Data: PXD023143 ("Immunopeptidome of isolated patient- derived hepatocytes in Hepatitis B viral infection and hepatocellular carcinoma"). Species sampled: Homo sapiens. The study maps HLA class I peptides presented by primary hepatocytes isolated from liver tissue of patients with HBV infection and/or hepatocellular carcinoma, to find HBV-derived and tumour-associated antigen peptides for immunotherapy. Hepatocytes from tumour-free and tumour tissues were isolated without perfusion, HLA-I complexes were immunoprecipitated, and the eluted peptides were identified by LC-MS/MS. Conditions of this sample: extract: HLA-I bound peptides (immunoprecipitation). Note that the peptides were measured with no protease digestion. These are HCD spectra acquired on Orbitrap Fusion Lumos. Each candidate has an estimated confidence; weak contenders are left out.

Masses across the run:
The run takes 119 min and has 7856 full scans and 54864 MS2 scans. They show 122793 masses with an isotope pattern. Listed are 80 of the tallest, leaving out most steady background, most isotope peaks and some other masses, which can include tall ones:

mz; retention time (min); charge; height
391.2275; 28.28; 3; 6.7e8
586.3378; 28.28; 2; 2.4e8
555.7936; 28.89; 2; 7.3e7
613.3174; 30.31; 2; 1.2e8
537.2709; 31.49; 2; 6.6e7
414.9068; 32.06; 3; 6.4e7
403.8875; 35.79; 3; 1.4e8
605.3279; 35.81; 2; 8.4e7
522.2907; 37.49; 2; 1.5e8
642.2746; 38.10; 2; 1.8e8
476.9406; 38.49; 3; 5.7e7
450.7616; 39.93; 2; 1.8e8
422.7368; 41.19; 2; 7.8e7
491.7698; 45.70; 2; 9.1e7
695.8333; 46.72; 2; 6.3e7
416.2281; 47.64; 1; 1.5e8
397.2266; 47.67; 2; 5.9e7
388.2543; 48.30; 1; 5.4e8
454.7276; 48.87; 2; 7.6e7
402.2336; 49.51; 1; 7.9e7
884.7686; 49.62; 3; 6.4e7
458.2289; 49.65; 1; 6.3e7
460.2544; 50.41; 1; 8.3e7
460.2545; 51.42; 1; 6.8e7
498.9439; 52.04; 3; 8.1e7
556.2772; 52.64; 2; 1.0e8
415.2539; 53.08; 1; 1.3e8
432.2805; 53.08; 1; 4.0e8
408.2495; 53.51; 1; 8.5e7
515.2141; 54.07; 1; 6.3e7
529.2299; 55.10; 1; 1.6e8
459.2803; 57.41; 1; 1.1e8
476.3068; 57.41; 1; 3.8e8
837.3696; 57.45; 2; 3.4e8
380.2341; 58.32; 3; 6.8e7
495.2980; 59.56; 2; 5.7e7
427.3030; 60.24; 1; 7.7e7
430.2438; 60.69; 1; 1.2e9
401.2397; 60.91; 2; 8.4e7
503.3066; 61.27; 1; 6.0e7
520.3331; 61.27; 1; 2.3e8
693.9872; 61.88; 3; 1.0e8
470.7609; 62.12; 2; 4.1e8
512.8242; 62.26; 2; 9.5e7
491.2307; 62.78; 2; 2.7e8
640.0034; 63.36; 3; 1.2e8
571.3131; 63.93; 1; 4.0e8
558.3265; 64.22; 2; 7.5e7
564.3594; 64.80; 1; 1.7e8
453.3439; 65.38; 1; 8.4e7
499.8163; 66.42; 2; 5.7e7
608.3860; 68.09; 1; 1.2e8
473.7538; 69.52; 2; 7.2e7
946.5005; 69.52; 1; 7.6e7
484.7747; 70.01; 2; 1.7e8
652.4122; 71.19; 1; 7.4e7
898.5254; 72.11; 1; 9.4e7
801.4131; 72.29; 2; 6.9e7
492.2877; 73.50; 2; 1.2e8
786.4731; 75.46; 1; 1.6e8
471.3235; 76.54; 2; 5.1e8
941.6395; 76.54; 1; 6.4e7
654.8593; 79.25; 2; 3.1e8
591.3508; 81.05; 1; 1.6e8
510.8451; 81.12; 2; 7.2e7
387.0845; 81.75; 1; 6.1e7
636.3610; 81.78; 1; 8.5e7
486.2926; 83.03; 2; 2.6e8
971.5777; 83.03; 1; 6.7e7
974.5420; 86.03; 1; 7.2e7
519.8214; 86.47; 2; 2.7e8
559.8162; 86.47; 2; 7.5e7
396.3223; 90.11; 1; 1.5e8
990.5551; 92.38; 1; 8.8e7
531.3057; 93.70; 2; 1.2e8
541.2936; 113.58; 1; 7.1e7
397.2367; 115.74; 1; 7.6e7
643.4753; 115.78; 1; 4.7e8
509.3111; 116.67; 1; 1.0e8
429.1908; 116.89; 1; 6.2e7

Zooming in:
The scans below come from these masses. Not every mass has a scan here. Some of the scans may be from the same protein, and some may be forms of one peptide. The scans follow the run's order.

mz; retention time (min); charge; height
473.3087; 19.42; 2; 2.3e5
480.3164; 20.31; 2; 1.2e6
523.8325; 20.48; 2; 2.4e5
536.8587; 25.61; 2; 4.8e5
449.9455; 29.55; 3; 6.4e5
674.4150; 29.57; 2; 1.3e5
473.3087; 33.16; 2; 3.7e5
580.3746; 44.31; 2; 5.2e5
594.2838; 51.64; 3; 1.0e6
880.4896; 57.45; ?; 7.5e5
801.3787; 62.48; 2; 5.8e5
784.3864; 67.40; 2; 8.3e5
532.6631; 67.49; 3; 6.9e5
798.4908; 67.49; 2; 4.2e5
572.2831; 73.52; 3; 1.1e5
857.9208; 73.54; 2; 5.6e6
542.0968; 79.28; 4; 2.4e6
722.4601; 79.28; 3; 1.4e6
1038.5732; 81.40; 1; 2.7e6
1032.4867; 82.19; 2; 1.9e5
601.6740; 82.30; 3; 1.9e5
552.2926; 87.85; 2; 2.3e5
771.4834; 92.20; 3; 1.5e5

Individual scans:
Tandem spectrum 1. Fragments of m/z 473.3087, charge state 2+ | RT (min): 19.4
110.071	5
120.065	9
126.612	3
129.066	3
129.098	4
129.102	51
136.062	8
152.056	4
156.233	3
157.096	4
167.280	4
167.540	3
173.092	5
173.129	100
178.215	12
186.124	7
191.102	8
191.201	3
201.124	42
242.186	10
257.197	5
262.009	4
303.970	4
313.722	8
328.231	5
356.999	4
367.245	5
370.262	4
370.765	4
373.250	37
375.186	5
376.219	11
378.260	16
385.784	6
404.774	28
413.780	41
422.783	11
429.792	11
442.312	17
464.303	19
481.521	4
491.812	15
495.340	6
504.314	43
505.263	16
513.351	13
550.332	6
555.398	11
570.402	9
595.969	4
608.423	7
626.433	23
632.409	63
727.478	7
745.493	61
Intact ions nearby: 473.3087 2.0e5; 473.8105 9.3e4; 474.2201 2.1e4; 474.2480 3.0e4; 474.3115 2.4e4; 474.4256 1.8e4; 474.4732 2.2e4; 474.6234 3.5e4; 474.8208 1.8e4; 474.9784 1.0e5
Peak annotations: y1 +T (120.07), y2 +A (191.10), y4 +GK (376.22), y5 +K (504.31), y6 +K (632.41), y7 +I (745.49), y7(2+) (373.25), y8(2+) +L (429.79), b2 +SL (201.12), b5 +IKK (570.40), b7(2+) +GK (378.26), b8(2+) +A (413.78), y2-H2O (173.09), y7-H2O (727.48), b8-H2O(2+) (404.77), a2 (173.13), prec-H2O(2+) (464.30), KG internal (186.12), IK internal (242.19), KK internal (257.20), KKGK internal (442.31)
Candidate peptides: {"SLIKKGKAT": "very strong, 99%"}
Source protein: Carbamoyl-phosphate synthase [ammonia], mitochondrial (CPS1, P31327)

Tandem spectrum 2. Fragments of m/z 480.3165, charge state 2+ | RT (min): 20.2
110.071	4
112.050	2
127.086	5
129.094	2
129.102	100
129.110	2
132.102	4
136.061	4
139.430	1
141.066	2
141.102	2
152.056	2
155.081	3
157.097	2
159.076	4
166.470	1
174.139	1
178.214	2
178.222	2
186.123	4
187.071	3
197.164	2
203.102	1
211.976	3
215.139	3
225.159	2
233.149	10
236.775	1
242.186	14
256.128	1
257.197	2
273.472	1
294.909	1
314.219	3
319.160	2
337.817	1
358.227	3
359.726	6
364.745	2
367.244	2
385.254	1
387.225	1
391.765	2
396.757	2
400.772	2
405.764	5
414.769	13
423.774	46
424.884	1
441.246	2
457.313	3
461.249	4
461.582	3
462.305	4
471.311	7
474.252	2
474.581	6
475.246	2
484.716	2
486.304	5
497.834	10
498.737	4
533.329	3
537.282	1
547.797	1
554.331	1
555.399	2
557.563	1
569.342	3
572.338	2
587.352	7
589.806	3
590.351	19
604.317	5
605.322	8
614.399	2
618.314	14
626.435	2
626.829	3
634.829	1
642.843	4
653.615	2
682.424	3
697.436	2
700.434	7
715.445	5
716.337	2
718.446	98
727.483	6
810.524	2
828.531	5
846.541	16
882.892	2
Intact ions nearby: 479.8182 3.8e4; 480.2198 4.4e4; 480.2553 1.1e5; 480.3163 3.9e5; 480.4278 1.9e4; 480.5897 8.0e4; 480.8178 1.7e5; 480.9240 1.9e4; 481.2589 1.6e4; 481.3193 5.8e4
Peak annotations: y1 +I (132.10), y2 +T (233.15), y5 +KAT (533.33), y6 +G (590.35), y7 +K (718.45), y7(2+) (359.73), y8 +K (846.54), y8(2+) (423.77), b2 +IK (242.19), b5 +KGK (555.40), b6 +A (626.44), b7 +T (727.48), b8 +T (828.53), b8(2+) (414.77), y2-H2O (215.14), y4-H2O (387.23), y6-H2O (572.34), y7-H2O (700.43), b2-NH3 (225.16), b8-H2O (810.52), b8-H2O(2+) (405.76), prec-H2O(2+) (471.31), KG internal (186.12), TT internal (203.10), KK internal (257.20), KKG internal (314.22), KGKA internal (385.25)
Candidate peptides: {"IKKGKATTI": "very strong, 99%"}
Source protein: Carbamoyl-phosphate synthase [ammonia], mitochondrial (CPS1, P31327)

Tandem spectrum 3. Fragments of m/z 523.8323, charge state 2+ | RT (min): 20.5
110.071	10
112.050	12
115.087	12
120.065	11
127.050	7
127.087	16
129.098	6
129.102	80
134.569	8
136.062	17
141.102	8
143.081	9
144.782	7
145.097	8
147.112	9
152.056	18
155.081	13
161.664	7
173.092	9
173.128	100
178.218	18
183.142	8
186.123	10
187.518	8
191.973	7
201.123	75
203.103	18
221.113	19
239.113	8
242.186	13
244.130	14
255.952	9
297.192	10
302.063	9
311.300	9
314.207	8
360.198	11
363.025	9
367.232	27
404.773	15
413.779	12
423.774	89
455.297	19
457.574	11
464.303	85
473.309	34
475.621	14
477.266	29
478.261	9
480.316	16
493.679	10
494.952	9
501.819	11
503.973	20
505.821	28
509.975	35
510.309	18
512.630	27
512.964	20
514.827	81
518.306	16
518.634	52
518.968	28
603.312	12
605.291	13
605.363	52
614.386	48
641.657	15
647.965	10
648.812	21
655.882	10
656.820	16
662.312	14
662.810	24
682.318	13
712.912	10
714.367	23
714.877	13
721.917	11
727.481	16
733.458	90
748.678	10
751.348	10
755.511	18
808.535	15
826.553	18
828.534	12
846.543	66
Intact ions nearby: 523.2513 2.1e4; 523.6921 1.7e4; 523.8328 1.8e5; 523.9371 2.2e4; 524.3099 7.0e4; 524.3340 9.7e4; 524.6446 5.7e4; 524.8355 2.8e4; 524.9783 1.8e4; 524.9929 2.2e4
Against scan 1, the neutral mass is about 101.05 Da heavier. The peaks in common include scan 1's b2, b8(2+) and y1. Shifted by that mass, divided by the ion's charge: that scan's y4 to 477.27 (y5 here), y5 to 605.36 (y6 here), y6 to 733.46 (y7 here), y7 to 846.54 (y8 here), y7(2+) to 423.77 (y8(2+) here).
Peak annotations: y1 +T (120.07), y2 +T (221.11), y5 +GKA (477.27), y6 +K (605.36), y7 +K (733.46), y7(2+) (367.23), y8 +I (846.54), y8(2+) (423.77), y9(2+) +L (480.32), b2 +SL (201.12), b3 +I (314.21), b7 (755.51), b8 +A (826.55), b8(2+) (413.78), b9(2+) +T (464.30), y2-H2O (203.10), y8-H2O (828.53), b8-H2O (808.54), b8-H2O(2+) (404.77), b9-H2O(2+) (455.30), a2 (173.13), prec-H2O(2+) (514.83), AT-CO internal (145.10), AT-H2O internal (155.08), AT internal (173.09), KG internal (186.12), IK internal (242.19)
Candidate peptides: {"SLIKKGKATT": "very strong, 99%"}
Source protein: Carbamoyl-phosphate synthase [ammonia], mitochondrial (CPS1, P31327)

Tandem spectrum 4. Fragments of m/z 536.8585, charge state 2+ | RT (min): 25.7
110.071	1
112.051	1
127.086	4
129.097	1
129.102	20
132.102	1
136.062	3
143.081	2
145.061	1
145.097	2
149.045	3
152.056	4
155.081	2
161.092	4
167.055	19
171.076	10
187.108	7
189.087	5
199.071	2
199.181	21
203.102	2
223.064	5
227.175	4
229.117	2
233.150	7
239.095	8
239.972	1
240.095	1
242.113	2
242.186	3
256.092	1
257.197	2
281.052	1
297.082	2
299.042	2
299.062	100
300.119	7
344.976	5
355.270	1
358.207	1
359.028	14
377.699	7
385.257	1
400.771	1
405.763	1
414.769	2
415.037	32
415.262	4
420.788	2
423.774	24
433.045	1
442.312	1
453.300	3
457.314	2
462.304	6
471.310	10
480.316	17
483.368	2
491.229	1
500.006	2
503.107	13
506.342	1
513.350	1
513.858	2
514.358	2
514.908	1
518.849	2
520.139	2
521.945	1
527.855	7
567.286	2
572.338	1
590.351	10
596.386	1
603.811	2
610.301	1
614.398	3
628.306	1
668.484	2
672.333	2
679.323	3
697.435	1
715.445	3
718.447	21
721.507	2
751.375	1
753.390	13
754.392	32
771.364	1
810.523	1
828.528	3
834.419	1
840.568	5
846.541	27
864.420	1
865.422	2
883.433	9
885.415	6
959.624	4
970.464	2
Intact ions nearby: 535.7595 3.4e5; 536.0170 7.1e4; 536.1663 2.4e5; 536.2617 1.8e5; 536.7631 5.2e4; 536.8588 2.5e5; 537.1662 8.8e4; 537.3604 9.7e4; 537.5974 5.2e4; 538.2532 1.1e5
Relative to scan 2, the neutral mass is about 113.08 Da heavier. The peaks in common include that scan's y1, y2, y6, y7, y8 and y8(2+). Shifted by that mass, divided by the ion's charge: that scan's b2 to 355.27 (b3 here), b5 to 668.48 (b6 here), b7 to 840.57 (b8 here), b8(2+) to 471.31 (b9(2+) here).
Peak annotations: y1 +I (132.10), y2 +T (233.15), y6 (590.35), y7 +K (718.45), y8 +K (846.54), y8(2+) (423.77), y9 +I (959.62), y9(2+) (480.32), b2 +LI (227.18), b3 +K (355.27), b4 +K (483.37), b6 +GK (668.48), b8 +AT (840.57), b8(2+) (420.79), b9(2+) +T (471.31), y6-H2O (572.34), y8-H2O (828.53), y8-H2O(2+) (414.77), y8-NH3(2+) (415.26), b7-H2O (721.51), b9-H2O(2+) (462.30), a2 (199.18), prec-H2O(2+) (527.86), GKAT internal (358.21), KGKA internal (385.26), KKGK internal (442.31)
Candidate peptides: {"LIKKGKATTI": "very strong, 99%"}
Source protein: Carbamoyl-phosphate synthase [ammonia], mitochondrial (CPS1, P31327)

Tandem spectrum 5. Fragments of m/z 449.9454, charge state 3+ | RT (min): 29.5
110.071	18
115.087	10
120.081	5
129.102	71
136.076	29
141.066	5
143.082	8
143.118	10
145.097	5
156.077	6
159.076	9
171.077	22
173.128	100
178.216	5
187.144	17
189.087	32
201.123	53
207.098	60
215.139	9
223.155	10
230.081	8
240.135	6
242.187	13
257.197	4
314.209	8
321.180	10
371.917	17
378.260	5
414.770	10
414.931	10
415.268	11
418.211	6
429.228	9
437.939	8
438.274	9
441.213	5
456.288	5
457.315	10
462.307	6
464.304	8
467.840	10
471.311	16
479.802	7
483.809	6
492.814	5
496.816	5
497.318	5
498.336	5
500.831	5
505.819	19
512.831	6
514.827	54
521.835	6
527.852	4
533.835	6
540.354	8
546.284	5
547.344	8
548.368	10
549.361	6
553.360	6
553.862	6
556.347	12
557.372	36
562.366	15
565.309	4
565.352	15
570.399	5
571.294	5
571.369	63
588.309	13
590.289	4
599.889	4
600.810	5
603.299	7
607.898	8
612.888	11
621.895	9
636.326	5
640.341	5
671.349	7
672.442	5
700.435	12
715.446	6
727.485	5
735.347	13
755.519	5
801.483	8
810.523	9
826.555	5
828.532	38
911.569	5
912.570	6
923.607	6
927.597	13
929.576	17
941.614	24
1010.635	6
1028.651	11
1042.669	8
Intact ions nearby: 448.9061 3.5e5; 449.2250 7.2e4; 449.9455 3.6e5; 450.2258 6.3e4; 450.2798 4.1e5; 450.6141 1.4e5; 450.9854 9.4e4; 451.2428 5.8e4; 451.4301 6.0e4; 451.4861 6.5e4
Against scan 3, this peptide measures about 301.16 Da heavier. The peaks in common include that scan's b2, b3, b7, b8 and b9(2+).
Peak annotations: y2 +TS (207.10), b2 +SL (201.12), b3 +I (314.21), b5 +KK (570.40), b7 +GK (755.52), b7(2+) (378.26), b8 +A (826.56), b9 +T (927.60), b9(2+) (464.30), b10 +T (1028.65), b10(2+) (514.83), b11(2+) +I (571.37), b12(2+) +T (621.90), y2-H2O (189.09), y11-H2O(2+) (565.35), b10-H2O (1010.64), b10-H2O(2+) (505.82), b11-H2O(2+) (562.37), b12-H2O(2+) (612.89), a2 (173.13)
Candidate peptides: {"SLIKKGKATTITS": "very strong, 99%"}
Source protein: Carbamoyl-phosphate synthase [ammonia], mitochondrial (CPS1, P31327)

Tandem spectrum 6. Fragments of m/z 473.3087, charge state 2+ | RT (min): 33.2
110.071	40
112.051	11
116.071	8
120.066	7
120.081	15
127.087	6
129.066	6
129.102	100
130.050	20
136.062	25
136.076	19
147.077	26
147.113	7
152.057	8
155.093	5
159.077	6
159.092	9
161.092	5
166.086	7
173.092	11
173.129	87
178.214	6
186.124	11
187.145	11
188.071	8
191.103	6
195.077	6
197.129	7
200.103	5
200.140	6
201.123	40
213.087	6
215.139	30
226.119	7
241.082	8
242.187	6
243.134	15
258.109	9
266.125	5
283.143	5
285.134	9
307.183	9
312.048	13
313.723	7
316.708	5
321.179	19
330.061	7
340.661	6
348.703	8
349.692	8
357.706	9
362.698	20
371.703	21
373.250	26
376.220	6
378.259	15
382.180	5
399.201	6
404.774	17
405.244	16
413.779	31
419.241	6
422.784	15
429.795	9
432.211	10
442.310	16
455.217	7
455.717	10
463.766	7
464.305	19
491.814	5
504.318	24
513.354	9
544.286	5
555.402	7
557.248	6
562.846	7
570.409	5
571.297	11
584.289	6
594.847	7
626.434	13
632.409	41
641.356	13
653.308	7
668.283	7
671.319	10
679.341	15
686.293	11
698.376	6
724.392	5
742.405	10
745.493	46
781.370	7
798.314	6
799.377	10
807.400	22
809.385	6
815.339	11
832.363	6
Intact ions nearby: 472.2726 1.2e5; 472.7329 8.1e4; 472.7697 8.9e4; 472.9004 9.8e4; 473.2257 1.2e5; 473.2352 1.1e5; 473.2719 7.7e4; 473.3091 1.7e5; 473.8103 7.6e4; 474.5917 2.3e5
Same precursor as scan 1, but 14 min later. Shared peaks include that scan's y1, y2, y4, y5, y6, y7, y7(2+) and y8(2+).
Peak annotations: y1 +T (120.07), y2 +A (191.10), y4 +GK (376.22), y5 +K (504.32), y6 +K (632.41), y6(2+) (316.71), y7 +I (745.49), y7(2+) (373.25), y8(2+) +L (429.80), b2 +SL (201.12), b7(2+) (378.26), b8(2+) +A (413.78), y2-H2O (173.09), b8-H2O(2+) (404.77), a2 (173.13), prec-H2O(2+) (464.31)
Candidate peptides: {"SLIKKGKAT": "very strong, 99%"}
Source protein: Carbamoyl-phosphate synthase [ammonia], mitochondrial (CPS1, P31327)

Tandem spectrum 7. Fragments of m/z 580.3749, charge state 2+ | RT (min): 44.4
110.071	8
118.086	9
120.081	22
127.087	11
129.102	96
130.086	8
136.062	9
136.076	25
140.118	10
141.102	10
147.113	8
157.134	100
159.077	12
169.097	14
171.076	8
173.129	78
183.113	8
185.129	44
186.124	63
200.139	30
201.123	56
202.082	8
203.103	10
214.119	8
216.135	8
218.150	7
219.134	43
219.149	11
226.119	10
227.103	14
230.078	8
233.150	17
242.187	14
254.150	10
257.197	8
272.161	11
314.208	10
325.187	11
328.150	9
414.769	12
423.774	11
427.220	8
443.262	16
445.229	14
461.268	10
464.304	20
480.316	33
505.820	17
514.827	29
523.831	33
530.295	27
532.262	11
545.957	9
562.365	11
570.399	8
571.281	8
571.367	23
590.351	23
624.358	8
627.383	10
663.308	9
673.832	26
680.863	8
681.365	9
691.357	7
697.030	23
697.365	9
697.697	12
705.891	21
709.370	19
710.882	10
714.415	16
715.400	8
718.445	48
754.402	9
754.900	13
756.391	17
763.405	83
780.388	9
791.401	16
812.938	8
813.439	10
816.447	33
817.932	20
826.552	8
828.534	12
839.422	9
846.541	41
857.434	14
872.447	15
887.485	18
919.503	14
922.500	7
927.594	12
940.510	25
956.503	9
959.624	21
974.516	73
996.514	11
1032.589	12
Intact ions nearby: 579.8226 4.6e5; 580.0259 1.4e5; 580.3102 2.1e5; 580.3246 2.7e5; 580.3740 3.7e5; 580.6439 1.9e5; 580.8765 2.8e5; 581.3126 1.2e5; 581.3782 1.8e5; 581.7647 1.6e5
Against scan 4, this peptide measures about 87.03 Da heavier. Shared peaks include scan 4's y2, y6, y7, y8, y8(2+), y9 and y9(2+). Moved by the same mass, divided by the ion's charge: that scan's b2 to 314.21 (b3 here), b4 to 570.40 (b5 here), b8 to 927.59 (b9 here), b8(2+) to 464.30 (b9(2+) here), b9(2+) to 514.83 (b10(2+) here).
Peak annotations: y2 +TI (233.15), y6 (590.35), y7 +K (718.45), y8 +K (846.54), y8(2+) (423.77), y9 +I (959.62), y9(2+) (480.32), b2 +SL (201.12), b3 +I (314.21), b5 +KK (570.40), b8 +GKA (826.55), b9 +T (927.59), b9(2+) (464.30), b10(2+) +T (514.83), y8-H2O (828.53), y8-H2O(2+) (414.77), b2-H2O (183.11), b10-H2O(2+) (505.82), a2 (173.13), prec-H2O(2+) (571.37)
Candidate peptides: {"SLIKKGKATTI": "very strong, 99%"}
Source protein: Carbamoyl-phosphate synthase [ammonia], mitochondrial (CPS1, P31327)
Apparently also in the isolation window: ALSAGKVSPETV, charge 2, m/z 579.82; its peaks: y1 (118.09), b2 (185.13), y2 (219.13), b3 (272.16), y4 (445.23), y5 (532.26), b7 (627.38), b8 (714.42), y8 (816.45), y9 (887.49), b10 (940.51), y10 (974.52)

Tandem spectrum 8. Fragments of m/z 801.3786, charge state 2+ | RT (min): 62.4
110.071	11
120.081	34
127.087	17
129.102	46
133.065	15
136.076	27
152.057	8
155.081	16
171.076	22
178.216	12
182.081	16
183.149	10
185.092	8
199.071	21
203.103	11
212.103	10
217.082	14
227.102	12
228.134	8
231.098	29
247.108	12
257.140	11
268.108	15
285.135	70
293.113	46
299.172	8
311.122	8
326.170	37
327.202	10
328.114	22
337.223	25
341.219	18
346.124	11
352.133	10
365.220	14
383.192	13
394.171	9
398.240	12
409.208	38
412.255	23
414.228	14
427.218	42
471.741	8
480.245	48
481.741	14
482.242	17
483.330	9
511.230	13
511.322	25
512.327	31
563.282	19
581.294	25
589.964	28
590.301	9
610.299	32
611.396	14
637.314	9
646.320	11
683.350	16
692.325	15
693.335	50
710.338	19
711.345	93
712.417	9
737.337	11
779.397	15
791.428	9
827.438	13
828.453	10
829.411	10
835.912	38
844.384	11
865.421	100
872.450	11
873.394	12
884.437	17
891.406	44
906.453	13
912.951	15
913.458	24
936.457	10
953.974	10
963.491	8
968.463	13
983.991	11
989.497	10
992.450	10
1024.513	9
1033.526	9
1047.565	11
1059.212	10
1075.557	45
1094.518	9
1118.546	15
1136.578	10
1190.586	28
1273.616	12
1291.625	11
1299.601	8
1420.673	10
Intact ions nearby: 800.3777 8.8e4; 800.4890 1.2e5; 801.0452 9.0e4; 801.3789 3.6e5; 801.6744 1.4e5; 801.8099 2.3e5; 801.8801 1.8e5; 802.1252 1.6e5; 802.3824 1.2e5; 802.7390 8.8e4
Peak annotations: y1 +Y (182.08), y2 +E (311.12), y6 (737.34), y8 +PG (891.41), y9 +T (992.45), b2 +FH (285.14), b4 +PE (511.23), b5 +V (610.30), b6 +T (711.35), b8 +PG (865.42), b9(2+) +P (481.74), b10 +I (1075.56), b11 +D (1190.59), b12 +T (1291.63), b12(2+) (646.32), b13 +E (1420.67), y2-H2O (293.11), y8-H2O (873.39), y12-H2O (1299.60), b6-H2O (693.34), b12-H2O (1273.62), b12-H2O(2+) (637.31), a2 (257.14), a6 (683.35), a10 (1047.57), PEV internal (326.17), DTE-H2O internal (328.11), DTE internal (346.12), PGPI internal (365.22), GPID internal (383.19), PEVT internal (427.22), PGPID internal (480.25), PEVTPG internal (581.29), imm(H) (110.07), imm(F) (120.08), imm(Y) (136.08)
Candidate peptides: {"FHPEVTPGPIDTEY": "very strong, 99%"}
Source protein: Carbamoyl-phosphate synthase [ammonia], mitochondrial (CPS1, P31327)

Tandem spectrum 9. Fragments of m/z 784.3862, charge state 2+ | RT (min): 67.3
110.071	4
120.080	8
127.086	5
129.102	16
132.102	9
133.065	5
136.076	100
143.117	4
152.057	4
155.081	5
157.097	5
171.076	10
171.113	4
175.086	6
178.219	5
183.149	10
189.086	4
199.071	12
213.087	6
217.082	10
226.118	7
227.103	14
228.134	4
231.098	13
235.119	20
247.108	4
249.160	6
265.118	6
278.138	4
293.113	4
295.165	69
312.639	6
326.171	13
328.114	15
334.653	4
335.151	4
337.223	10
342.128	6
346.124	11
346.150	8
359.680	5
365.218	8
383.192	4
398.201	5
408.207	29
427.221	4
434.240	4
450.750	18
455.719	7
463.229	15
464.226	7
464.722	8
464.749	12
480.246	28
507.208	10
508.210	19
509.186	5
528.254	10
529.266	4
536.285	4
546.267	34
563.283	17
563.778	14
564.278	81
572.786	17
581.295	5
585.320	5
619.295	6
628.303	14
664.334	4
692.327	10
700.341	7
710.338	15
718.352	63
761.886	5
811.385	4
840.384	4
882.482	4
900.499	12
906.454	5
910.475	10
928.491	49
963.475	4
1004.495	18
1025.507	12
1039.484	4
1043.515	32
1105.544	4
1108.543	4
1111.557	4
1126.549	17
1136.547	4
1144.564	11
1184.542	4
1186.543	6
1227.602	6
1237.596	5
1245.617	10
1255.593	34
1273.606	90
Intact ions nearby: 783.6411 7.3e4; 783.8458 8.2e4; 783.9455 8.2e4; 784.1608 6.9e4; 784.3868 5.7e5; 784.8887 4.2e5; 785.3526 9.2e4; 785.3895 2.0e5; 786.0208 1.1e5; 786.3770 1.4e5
Peak annotations: y1 +L (132.10), y2 +Y (295.17), y9 (1004.50), y10 +T (1105.54), b2 +HP (235.12), b4 +EV (463.23), b5 +T (564.28), b7 +PG (718.35), b7(2+) (359.68), b8(2+) +P (408.21), b9 +I (928.49), b9(2+) (464.75), b10 +D (1043.52), b11 +T (1144.56), b11(2+) (572.79), b12 +E (1273.61), b3-H2O (346.15), b5-H2O (546.27), b7-H2O (700.34), b9-H2O (910.48), b10-H2O (1025.51), b11-H2O (1126.55), b11-H2O(2+) (563.78), b12-H2O (1255.59), b12-H2O(2+) (628.30), a5 (536.29), a9 (900.50), a12 (1245.62), PG-CO internal (127.09), PG internal (155.08), DT-CO internal (189.09), DT-H2O internal (199.07), TE-H2O internal (213.09), DT internal (217.08), PE internal (227.10), TE internal (231.10), EY-CO internal (265.12), EY internal (293.11), PEV internal (326.17), DTE-H2O internal (328.11), DTE internal (346.12), PGPI internal (365.22), GPID internal (383.19), PEVT internal (427.22), PGPID internal (480.25), DTEY internal (509.19), PEVTPG internal (581.30), imm(H) (110.07), imm(Y) (136.08)
Candidate peptides: {"HPEVTPGPIDTEYL": "very strong, 99%"}
Source protein: Carbamoyl-phosphate synthase [ammonia], mitochondrial (CPS1, P31327)

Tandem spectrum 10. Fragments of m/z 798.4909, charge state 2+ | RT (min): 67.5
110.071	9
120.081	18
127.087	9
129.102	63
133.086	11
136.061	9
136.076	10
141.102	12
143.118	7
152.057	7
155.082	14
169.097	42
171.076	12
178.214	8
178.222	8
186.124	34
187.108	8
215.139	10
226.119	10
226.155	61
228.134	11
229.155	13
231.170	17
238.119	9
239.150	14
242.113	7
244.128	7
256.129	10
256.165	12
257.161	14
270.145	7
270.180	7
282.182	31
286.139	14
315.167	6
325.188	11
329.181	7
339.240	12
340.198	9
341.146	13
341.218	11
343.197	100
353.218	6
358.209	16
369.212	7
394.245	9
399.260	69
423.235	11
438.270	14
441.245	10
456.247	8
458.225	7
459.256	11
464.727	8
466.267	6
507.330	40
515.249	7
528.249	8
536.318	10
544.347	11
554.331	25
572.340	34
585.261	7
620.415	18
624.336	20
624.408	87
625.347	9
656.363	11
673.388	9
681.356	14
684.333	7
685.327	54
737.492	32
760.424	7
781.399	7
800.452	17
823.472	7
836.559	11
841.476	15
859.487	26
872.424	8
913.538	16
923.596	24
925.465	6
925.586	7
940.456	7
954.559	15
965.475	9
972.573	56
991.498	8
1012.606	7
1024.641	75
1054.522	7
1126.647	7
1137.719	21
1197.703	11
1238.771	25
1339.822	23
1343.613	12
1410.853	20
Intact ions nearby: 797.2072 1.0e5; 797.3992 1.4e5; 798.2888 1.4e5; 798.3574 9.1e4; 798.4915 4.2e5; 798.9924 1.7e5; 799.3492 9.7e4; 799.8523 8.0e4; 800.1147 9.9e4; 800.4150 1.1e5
Peak annotations: y2 +LV (231.17), y4 +PA (399.26), y6 +PK (624.41), y7 +L (737.49), y8 +V (836.56), y9 +S (923.60), y10 +T (1024.64), y11 +I (1137.72), y12 +T (1238.77), y13 +T (1339.82), y14 +A (1410.85), b2 +GK (186.12), b3 +A (257.16), b4 +T (358.21), b5 +T (459.26), b6 +I (572.34), b7 +T (673.39), b8 +S (760.42), b9 +V (859.49), b10 +L (972.57), b2-NH3 (169.10), b3-H2O (239.15), b4-H2O (340.20), b5-H2O (441.25), b6-H2O (554.33), b7-NH3 (656.36), b9-H2O (841.48), b10-H2O (954.56), a6 (544.35), SV internal (187.11), TI internal (215.14), PK internal (226.16), PAL internal (282.18), LPK internal (339.24), PKPA internal (394.25), PKPAL internal (507.33)
Candidate peptides: {"GKATTITSVLPKPALV": "very strong, 99%"}
Source protein: Carbamoyl-phosphate synthase [ammonia], mitochondrial (CPS1, P31327)

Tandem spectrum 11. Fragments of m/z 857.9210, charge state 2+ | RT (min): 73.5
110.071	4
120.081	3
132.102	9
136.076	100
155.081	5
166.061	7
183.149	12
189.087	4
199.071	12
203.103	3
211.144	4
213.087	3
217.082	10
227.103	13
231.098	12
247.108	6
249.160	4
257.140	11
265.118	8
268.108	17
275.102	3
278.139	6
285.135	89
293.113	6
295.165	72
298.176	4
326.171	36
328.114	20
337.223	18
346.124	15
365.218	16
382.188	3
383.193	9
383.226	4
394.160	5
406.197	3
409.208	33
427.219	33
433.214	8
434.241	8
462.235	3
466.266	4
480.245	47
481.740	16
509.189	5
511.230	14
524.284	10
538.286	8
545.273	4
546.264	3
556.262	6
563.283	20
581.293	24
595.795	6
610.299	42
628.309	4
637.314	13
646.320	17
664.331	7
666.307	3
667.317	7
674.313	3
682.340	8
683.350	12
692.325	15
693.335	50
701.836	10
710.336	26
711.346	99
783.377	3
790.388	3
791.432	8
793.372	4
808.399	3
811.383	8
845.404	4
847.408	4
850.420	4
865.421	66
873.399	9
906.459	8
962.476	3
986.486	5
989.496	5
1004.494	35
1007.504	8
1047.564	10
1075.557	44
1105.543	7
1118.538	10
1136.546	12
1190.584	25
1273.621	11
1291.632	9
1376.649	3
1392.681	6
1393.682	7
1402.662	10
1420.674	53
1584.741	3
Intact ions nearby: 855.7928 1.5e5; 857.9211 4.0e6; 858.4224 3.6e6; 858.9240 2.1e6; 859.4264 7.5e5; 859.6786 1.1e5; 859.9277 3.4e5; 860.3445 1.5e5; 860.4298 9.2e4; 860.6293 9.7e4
Compared with scan 8, this peptide measures about 113.08 Da heavier. Recurring here: that scan's b6, b8, b9(2+), b10, b11, b12, b12(2+) and b13. Moved by the same mass: that scan's y1 to 295.17 (y2 here), y6 to 850.42 (y7 here), y8 to 1004.49 (y9 here), y9 to 1105.54 (y10 here).
Peak annotations: y1 +L (132.10), y2 +Y (295.17), y7 (850.42), y9 +PG (1004.49), y10 +T (1105.54), b2 +FH (285.14), b3 +P (382.19), b4 +E (511.23), b5 +V (610.30), b6 +T (711.35), b7 +P (808.40), b8 +G (865.42), b8(2+) (433.21), b9 +P (962.48), b9(2+) (481.74), b10 +I (1075.56), b10(2+) (538.29), b11 +D (1190.58), b11(2+) (595.80), b12 +T (1291.63), b12(2+) (646.32), b13 +E (1420.67), y3-H2O (406.20), y9-H2O (986.49), b6-H2O (693.34), b7-H2O (790.39), b8-H2O (847.41), b12-H2O (1273.62), b12-H2O(2+) (637.31), b13-H2O (1402.66), b13-H2O(2+) (701.84), a2 (257.14), a6 (683.35), a10 (1047.56), a13 (1392.68), PG internal (155.08), PI-CO internal (183.15), DT-CO internal (189.09), DT-H2O internal (199.07), TE-CO internal (203.10), PI internal (211.14), TE-H2O internal (213.09), DT internal (217.08), PE internal (227.10), TE internal (231.10), EY-CO internal (265.12), EY-H2O internal (275.10), EY internal (293.11), VTP internal (298.18), PEV internal (326.17), DTE-H2O internal (328.11), DTE internal (346.12), PGPI internal (365.22), GPID internal (383.19), TEY internal (394.16), PEVT internal (427.22), PGPID internal (480.25), DTEY internal (509.19), PIDTE internal (556.26), PEVTPG internal (581.29), imm(H) (110.07), imm(F) (120.08), imm(Y) (136.08), a13 13C (1393.68)
Candidate peptides: {"FHPEVTPGPIDTEYL": "very strong, 99%"}
Source protein: Carbamoyl-phosphate synthase [ammonia], mitochondrial (CPS1, P31327)

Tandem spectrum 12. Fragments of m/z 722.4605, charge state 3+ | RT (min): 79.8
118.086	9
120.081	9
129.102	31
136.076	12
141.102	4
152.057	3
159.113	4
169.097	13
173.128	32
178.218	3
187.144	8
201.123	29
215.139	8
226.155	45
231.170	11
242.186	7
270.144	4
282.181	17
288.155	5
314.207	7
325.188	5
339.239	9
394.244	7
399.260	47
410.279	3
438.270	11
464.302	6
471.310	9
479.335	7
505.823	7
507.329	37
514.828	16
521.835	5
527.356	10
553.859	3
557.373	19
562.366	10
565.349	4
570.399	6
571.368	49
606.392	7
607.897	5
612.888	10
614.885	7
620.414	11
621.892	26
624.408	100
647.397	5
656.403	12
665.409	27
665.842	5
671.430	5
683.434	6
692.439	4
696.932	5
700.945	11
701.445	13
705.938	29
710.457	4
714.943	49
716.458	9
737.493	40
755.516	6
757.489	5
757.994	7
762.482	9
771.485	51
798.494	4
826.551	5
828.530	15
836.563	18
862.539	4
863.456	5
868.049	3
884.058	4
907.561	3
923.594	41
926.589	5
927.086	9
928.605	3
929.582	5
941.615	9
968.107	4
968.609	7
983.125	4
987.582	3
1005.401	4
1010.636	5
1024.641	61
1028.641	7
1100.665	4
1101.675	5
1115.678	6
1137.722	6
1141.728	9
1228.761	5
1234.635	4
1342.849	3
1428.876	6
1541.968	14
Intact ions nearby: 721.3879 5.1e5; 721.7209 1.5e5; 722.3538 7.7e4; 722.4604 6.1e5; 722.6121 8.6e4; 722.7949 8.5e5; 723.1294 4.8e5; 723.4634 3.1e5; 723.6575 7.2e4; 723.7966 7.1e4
Relative to scan 10, the neutral mass is about 569.39 Da heavier. Shared peaks include scan 10's y2, y4, y6, y7, y8, y9, y10 and y11. Shifted by that mass: that scan's b2 to 755.52 (b7 here), b3 to 826.55 (b8 here), b5 to 1028.64 (b10 here), b6 to 1141.73 (b11 here), b9 to 1428.88 (b14 here).
Peak annotations: y1 +V (118.09), y2 +L (231.17), y4 +PA (399.26), y5 +K (527.36), y6 +P (624.41), y7 +L (737.49), y8 +V (836.56), y9 +S (923.59), y10 +T (1024.64), y11 +I (1137.72), y14(2+) +ATT (705.94), y16(2+) +GK (798.49), y17(2+) +K (862.54), y18(2+) +K (926.59), y19(2+) +I (983.13), b2 +SL (201.12), b3 +I (314.21), b5 +KK (570.40), b7 +GK (755.52), b8 +A (826.55), b9(2+) +T (464.30), b10 +T (1028.64), b10(2+) (514.83), b11 +I (1141.73), b11(2+) (571.37), b12(2+) +T (621.89), b13(2+) +S (665.41), b14 +V (1428.88), b14(2+) (714.94), b15 +L (1541.97), b15(2+) (771.49), b17(2+) +PK (884.06), b19(2+) +PA (968.11), y14-H2O(2+) (696.93), b10-H2O (1010.64), b10-H2O(2+) (505.82), b11-H2O(2+) (562.37), b12-H2O(2+) (612.89), b13-H2O(2+) (656.40), b15-H2O(2+) (762.48), a2 (173.13), prec-H2O(3+) (716.46), PA-CO internal (141.10), PA internal (169.10), TI-CO internal (187.14), TI internal (215.14), PK internal (226.16), IK internal (242.19), TSV-H2O internal (270.14), PAL internal (282.18), TSV internal (288.16), LPK internal (339.24), PKPA internal (394.24), KPAL internal (410.28), PKPAL internal (507.33), y18(2+) 13C (927.09), b19(2+) 13C (968.61)
Candidate peptides: {"SLIKKGKATTITSVLPKPALV": "very strong, 99%"}
Source protein: Carbamoyl-phosphate synthase [ammonia], mitochondrial (CPS1, P31327)

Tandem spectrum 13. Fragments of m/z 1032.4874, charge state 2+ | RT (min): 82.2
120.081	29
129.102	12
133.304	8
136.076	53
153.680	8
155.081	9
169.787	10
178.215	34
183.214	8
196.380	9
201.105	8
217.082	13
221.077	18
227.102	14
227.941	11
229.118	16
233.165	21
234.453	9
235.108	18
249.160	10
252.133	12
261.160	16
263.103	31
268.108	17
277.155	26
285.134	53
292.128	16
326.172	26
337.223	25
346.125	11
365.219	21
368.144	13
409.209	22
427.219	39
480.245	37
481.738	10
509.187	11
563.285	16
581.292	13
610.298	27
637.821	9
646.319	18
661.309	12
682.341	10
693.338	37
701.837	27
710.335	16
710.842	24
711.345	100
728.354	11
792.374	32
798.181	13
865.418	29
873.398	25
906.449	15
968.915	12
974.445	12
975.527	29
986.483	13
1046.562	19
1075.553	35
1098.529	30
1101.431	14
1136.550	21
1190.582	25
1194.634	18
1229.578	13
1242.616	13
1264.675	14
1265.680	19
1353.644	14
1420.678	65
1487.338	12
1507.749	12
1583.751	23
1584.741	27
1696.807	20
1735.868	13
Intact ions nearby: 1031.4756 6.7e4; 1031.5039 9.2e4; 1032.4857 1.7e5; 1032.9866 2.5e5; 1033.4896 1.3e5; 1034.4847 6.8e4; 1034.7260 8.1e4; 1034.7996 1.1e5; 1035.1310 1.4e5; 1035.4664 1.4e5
Compared with scan 11, this peptide measures about 349.13 Da heavier. Shared peaks include scan 11's b5, b6, b8, b9(2+), b10, b11, b12(2+) and b13.
Peak annotations: y2 +DS (221.08), y3 +F (368.14), b2 +FH (285.13), b5 +PEV (610.30), b6 +T (711.35), b8 +PG (865.42), b9(2+) +P (481.74), b10 +I (1075.55), b11 +D (1190.58), b12(2+) +T (646.32), b13 +E (1420.68), b13(2+) (710.84), b14 +Y (1583.75), b14(2+) (792.37), b15 +L (1696.81), b6-H2O (693.34), b13-H2O(2+) (701.84), PG internal (155.08), DT internal (217.08), PE internal (227.10), EV internal (229.12), LF-CO internal (233.17), FD-CO internal (235.11), YL-CO internal (249.16), PGP internal (252.13), LF internal (261.16), FD internal (263.10), YL internal (277.16), PEV internal (326.17), DTE internal (346.13), PGPI internal (365.22), PEVT internal (427.22), PGPID internal (480.25), DTEY internal (509.19), PEVTPG internal (581.29), imm(F) (120.08), imm(Y) (136.08)
Candidate peptides: {"FHPEVTPGPIDTEYLFDS": "very strong, 99%"}
Source protein: Carbamoyl-phosphate synthase [ammonia], mitochondrial (CPS1, P31327)

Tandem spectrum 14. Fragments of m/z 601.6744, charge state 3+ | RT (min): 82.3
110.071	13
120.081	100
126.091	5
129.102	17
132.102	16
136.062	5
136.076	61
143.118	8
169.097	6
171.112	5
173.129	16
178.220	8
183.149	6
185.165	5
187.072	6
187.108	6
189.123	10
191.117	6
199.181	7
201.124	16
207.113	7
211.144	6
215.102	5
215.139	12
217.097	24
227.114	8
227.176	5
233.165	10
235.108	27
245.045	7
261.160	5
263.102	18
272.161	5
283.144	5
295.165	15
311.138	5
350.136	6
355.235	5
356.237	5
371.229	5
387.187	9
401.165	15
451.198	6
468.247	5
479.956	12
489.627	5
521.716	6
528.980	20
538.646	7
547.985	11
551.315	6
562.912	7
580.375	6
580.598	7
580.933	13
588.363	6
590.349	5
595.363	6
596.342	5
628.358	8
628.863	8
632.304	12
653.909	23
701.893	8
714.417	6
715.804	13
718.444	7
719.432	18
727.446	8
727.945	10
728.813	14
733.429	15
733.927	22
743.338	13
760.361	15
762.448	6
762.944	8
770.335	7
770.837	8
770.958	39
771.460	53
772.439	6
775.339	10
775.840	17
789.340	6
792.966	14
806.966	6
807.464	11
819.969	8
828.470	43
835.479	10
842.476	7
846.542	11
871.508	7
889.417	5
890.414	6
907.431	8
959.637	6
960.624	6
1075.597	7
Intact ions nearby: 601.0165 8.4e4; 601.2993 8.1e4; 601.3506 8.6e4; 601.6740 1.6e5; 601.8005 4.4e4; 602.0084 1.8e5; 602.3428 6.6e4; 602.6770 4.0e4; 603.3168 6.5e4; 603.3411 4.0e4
Relative to scan 7, this peptide measures about 643.27 Da heavier. The peaks in common include scan 7's y6, y7 and y8.
Peak annotations: y1 +I (132.10), y6 (590.35), y7 +K (718.44), y8 +K (846.54), y11(2+) +SLI (580.38), y12(2+) +F (653.91), y13(2+) +F (727.45), y14(2+) +S (770.96), y15(2+) +D (828.47), b2 +FD (263.10), b3 +S (350.14), y2-H2O (215.14), y14-NH3(2+) (762.45), y15-NH3(2+) (819.97), a2 (235.11), imm(F) (120.08), y13(2+) 13C (727.95), y14-NH3(2+) 13C (762.94), y14(2+) 13C (771.46)
Candidate peptides: {"FDSFFSLIKKGKATTI": "very strong, 99%"}
Source protein: Carbamoyl-phosphate synthase [ammonia], mitochondrial (CPS1, P31327)

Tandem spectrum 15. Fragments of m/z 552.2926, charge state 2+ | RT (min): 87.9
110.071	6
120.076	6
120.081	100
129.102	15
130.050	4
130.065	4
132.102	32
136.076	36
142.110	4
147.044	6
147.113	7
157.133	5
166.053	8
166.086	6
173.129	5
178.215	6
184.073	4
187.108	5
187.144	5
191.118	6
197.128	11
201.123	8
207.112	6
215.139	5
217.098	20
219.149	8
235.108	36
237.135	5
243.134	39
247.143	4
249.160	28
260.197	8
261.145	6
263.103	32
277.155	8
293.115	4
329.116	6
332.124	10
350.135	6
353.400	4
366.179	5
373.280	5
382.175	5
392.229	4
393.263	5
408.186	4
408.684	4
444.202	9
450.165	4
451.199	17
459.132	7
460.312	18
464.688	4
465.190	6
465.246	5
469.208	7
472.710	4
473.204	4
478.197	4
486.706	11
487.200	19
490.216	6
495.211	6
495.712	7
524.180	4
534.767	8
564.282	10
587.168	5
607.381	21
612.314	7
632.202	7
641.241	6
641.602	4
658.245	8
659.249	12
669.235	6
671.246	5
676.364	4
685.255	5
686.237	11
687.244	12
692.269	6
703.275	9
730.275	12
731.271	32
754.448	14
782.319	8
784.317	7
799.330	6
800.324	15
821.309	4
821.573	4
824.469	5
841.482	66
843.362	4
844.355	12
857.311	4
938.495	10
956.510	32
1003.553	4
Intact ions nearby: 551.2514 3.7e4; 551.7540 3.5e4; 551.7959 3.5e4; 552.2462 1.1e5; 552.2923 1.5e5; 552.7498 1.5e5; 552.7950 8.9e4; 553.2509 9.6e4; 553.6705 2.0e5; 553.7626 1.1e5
Compared with scan 14, this peptide measures about 699.43 Da lighter. Recurring here: that scan's b2 and b3. Moved by the same mass: scan 14's y8 to 147.11 (y1 here).
Peak annotations: y1 +K (147.11), y2 +I (260.20), y3 +L (373.28), y4 +S (460.31), y5 +F (607.38), y6 +F (754.45), y7 +S (841.48), y8 +D (956.51), b2 +FD (263.10), b3 +S (350.14), y1-H2O (129.10), y8-H2O (938.50), b3-H2O (332.12), a2 (235.11), SFF internal (382.18), SFFS internal (469.21), imm(F) (120.08)
Candidate peptides: {"FDSFFSLIK": "very strong, 99%"}
Source protein: Carbamoyl-phosphate synthase [ammonia], mitochondrial (CPS1, P31327)

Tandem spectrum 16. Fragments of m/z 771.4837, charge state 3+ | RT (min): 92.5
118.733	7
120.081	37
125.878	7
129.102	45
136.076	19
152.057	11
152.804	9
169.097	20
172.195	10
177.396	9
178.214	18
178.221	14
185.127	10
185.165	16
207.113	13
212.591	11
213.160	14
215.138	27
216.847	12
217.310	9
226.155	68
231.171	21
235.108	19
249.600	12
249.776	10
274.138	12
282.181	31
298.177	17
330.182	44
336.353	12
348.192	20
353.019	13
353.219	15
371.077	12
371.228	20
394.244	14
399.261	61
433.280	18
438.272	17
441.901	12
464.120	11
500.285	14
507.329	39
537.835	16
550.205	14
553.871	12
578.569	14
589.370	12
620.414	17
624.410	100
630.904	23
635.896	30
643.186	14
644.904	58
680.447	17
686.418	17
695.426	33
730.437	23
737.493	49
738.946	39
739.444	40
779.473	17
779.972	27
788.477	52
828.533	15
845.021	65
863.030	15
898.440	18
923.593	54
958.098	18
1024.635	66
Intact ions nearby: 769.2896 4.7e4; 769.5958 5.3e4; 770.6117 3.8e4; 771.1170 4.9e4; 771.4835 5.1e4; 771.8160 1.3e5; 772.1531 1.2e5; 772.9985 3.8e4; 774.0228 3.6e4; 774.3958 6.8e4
Relative to scan 12, the neutral mass is about 147.07 Da heavier. Shared peaks include scan 12's y2, y4, y6, y7, y9 and y10. Moved by the same mass, divided by the ion's charge: scan 12's b2 to 348.19 (b3 here), b9(2+) to 537.84 (b10(2+) here), b11(2+) to 644.90 (b12(2+) here), b12(2+) to 695.43 (b13(2+) here), b13(2+) to 738.95 (b14(2+) here).
Peak annotations: y2 +LV (231.17), y4 +PA (399.26), y6 +PK (624.41), y7 +L (737.49), y9 +SV (923.59), y10 +T (1024.64), b2 +FS (235.11), b3 +L (348.19), b5 +IK (589.37), b10(2+) (537.84), b12(2+) +TI (644.90), b13(2+) +T (695.43), b14(2+) +S (738.95), b15(2+) +V (788.48), b16(2+) +L (845.02), y2-H2O (213.16), b3-H2O (330.18), b12-H2O(2+) (635.90), b13-H2O(2+) (686.42), b14-NH3(2+) (730.44), b15-H2O(2+) (779.47), b15-NH3(2+) (779.97), a2 (207.11), PA internal (169.10), AL internal (185.13), TI internal (215.14), PK internal (226.16), ATT internal (274.14), PAL internal (282.18), PKPA internal (394.24), PKPAL internal (507.33), imm(F) (120.08), b14(2+) 13C (739.44)
Candidate peptides: {"FSLIKKGKATTITSVLPKPALV": "very strong, 99%"}
Source protein: Carbamoyl-phosphate synthase [ammonia], mitochondrial (CPS1, P31327)

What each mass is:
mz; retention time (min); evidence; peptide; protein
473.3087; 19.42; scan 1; SLIKKGKAT; CPS1
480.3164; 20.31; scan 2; IKKGKATTI; CPS1
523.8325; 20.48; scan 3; SLIKKGKATT; CPS1
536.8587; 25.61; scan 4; LIKKGKATTI; CPS1
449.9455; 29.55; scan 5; SLIKKGKATTITS; CPS1
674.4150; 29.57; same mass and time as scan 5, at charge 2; SLIKKGKATTITS; CPS1
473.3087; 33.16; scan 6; SLIKKGKAT; CPS1
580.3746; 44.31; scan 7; SLIKKGKATTI; CPS1
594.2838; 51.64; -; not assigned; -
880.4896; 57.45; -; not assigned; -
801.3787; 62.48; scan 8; FHPEVTPGPIDTEY; CPS1
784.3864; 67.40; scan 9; HPEVTPGPIDTEYL; CPS1
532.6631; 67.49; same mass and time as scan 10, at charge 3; GKATTITSVLPKPALV; CPS1
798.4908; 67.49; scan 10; GKATTITSVLPKPALV; CPS1
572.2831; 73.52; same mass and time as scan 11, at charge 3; FHPEVTPGPIDTEYL; CPS1
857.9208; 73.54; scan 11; FHPEVTPGPIDTEYL; CPS1
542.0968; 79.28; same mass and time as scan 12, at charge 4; SLIKKGKATTITSVLPKPALV; CPS1
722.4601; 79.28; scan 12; SLIKKGKATTITSVLPKPALV; CPS1
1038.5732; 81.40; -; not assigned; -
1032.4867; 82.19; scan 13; FHPEVTPGPIDTEYLFDS; CPS1
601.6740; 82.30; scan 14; FDSFFSLIKKGKATTI; CPS1
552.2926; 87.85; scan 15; FDSFFSLIK; CPS1
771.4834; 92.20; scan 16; FSLIKKGKATTITSVLPKPALV; CPS1

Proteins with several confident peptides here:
- Scans 1, 2, 3, 4, 5, 6, 7, 8, 9, 10, 11, 12, 13, 14, 15 and 16: 15 peptides of Carbamoyl-phosphate synthase [ammonia], mitochondrial (CPS1, P31327). These scans cover residues 376-416 of its 1500 residues.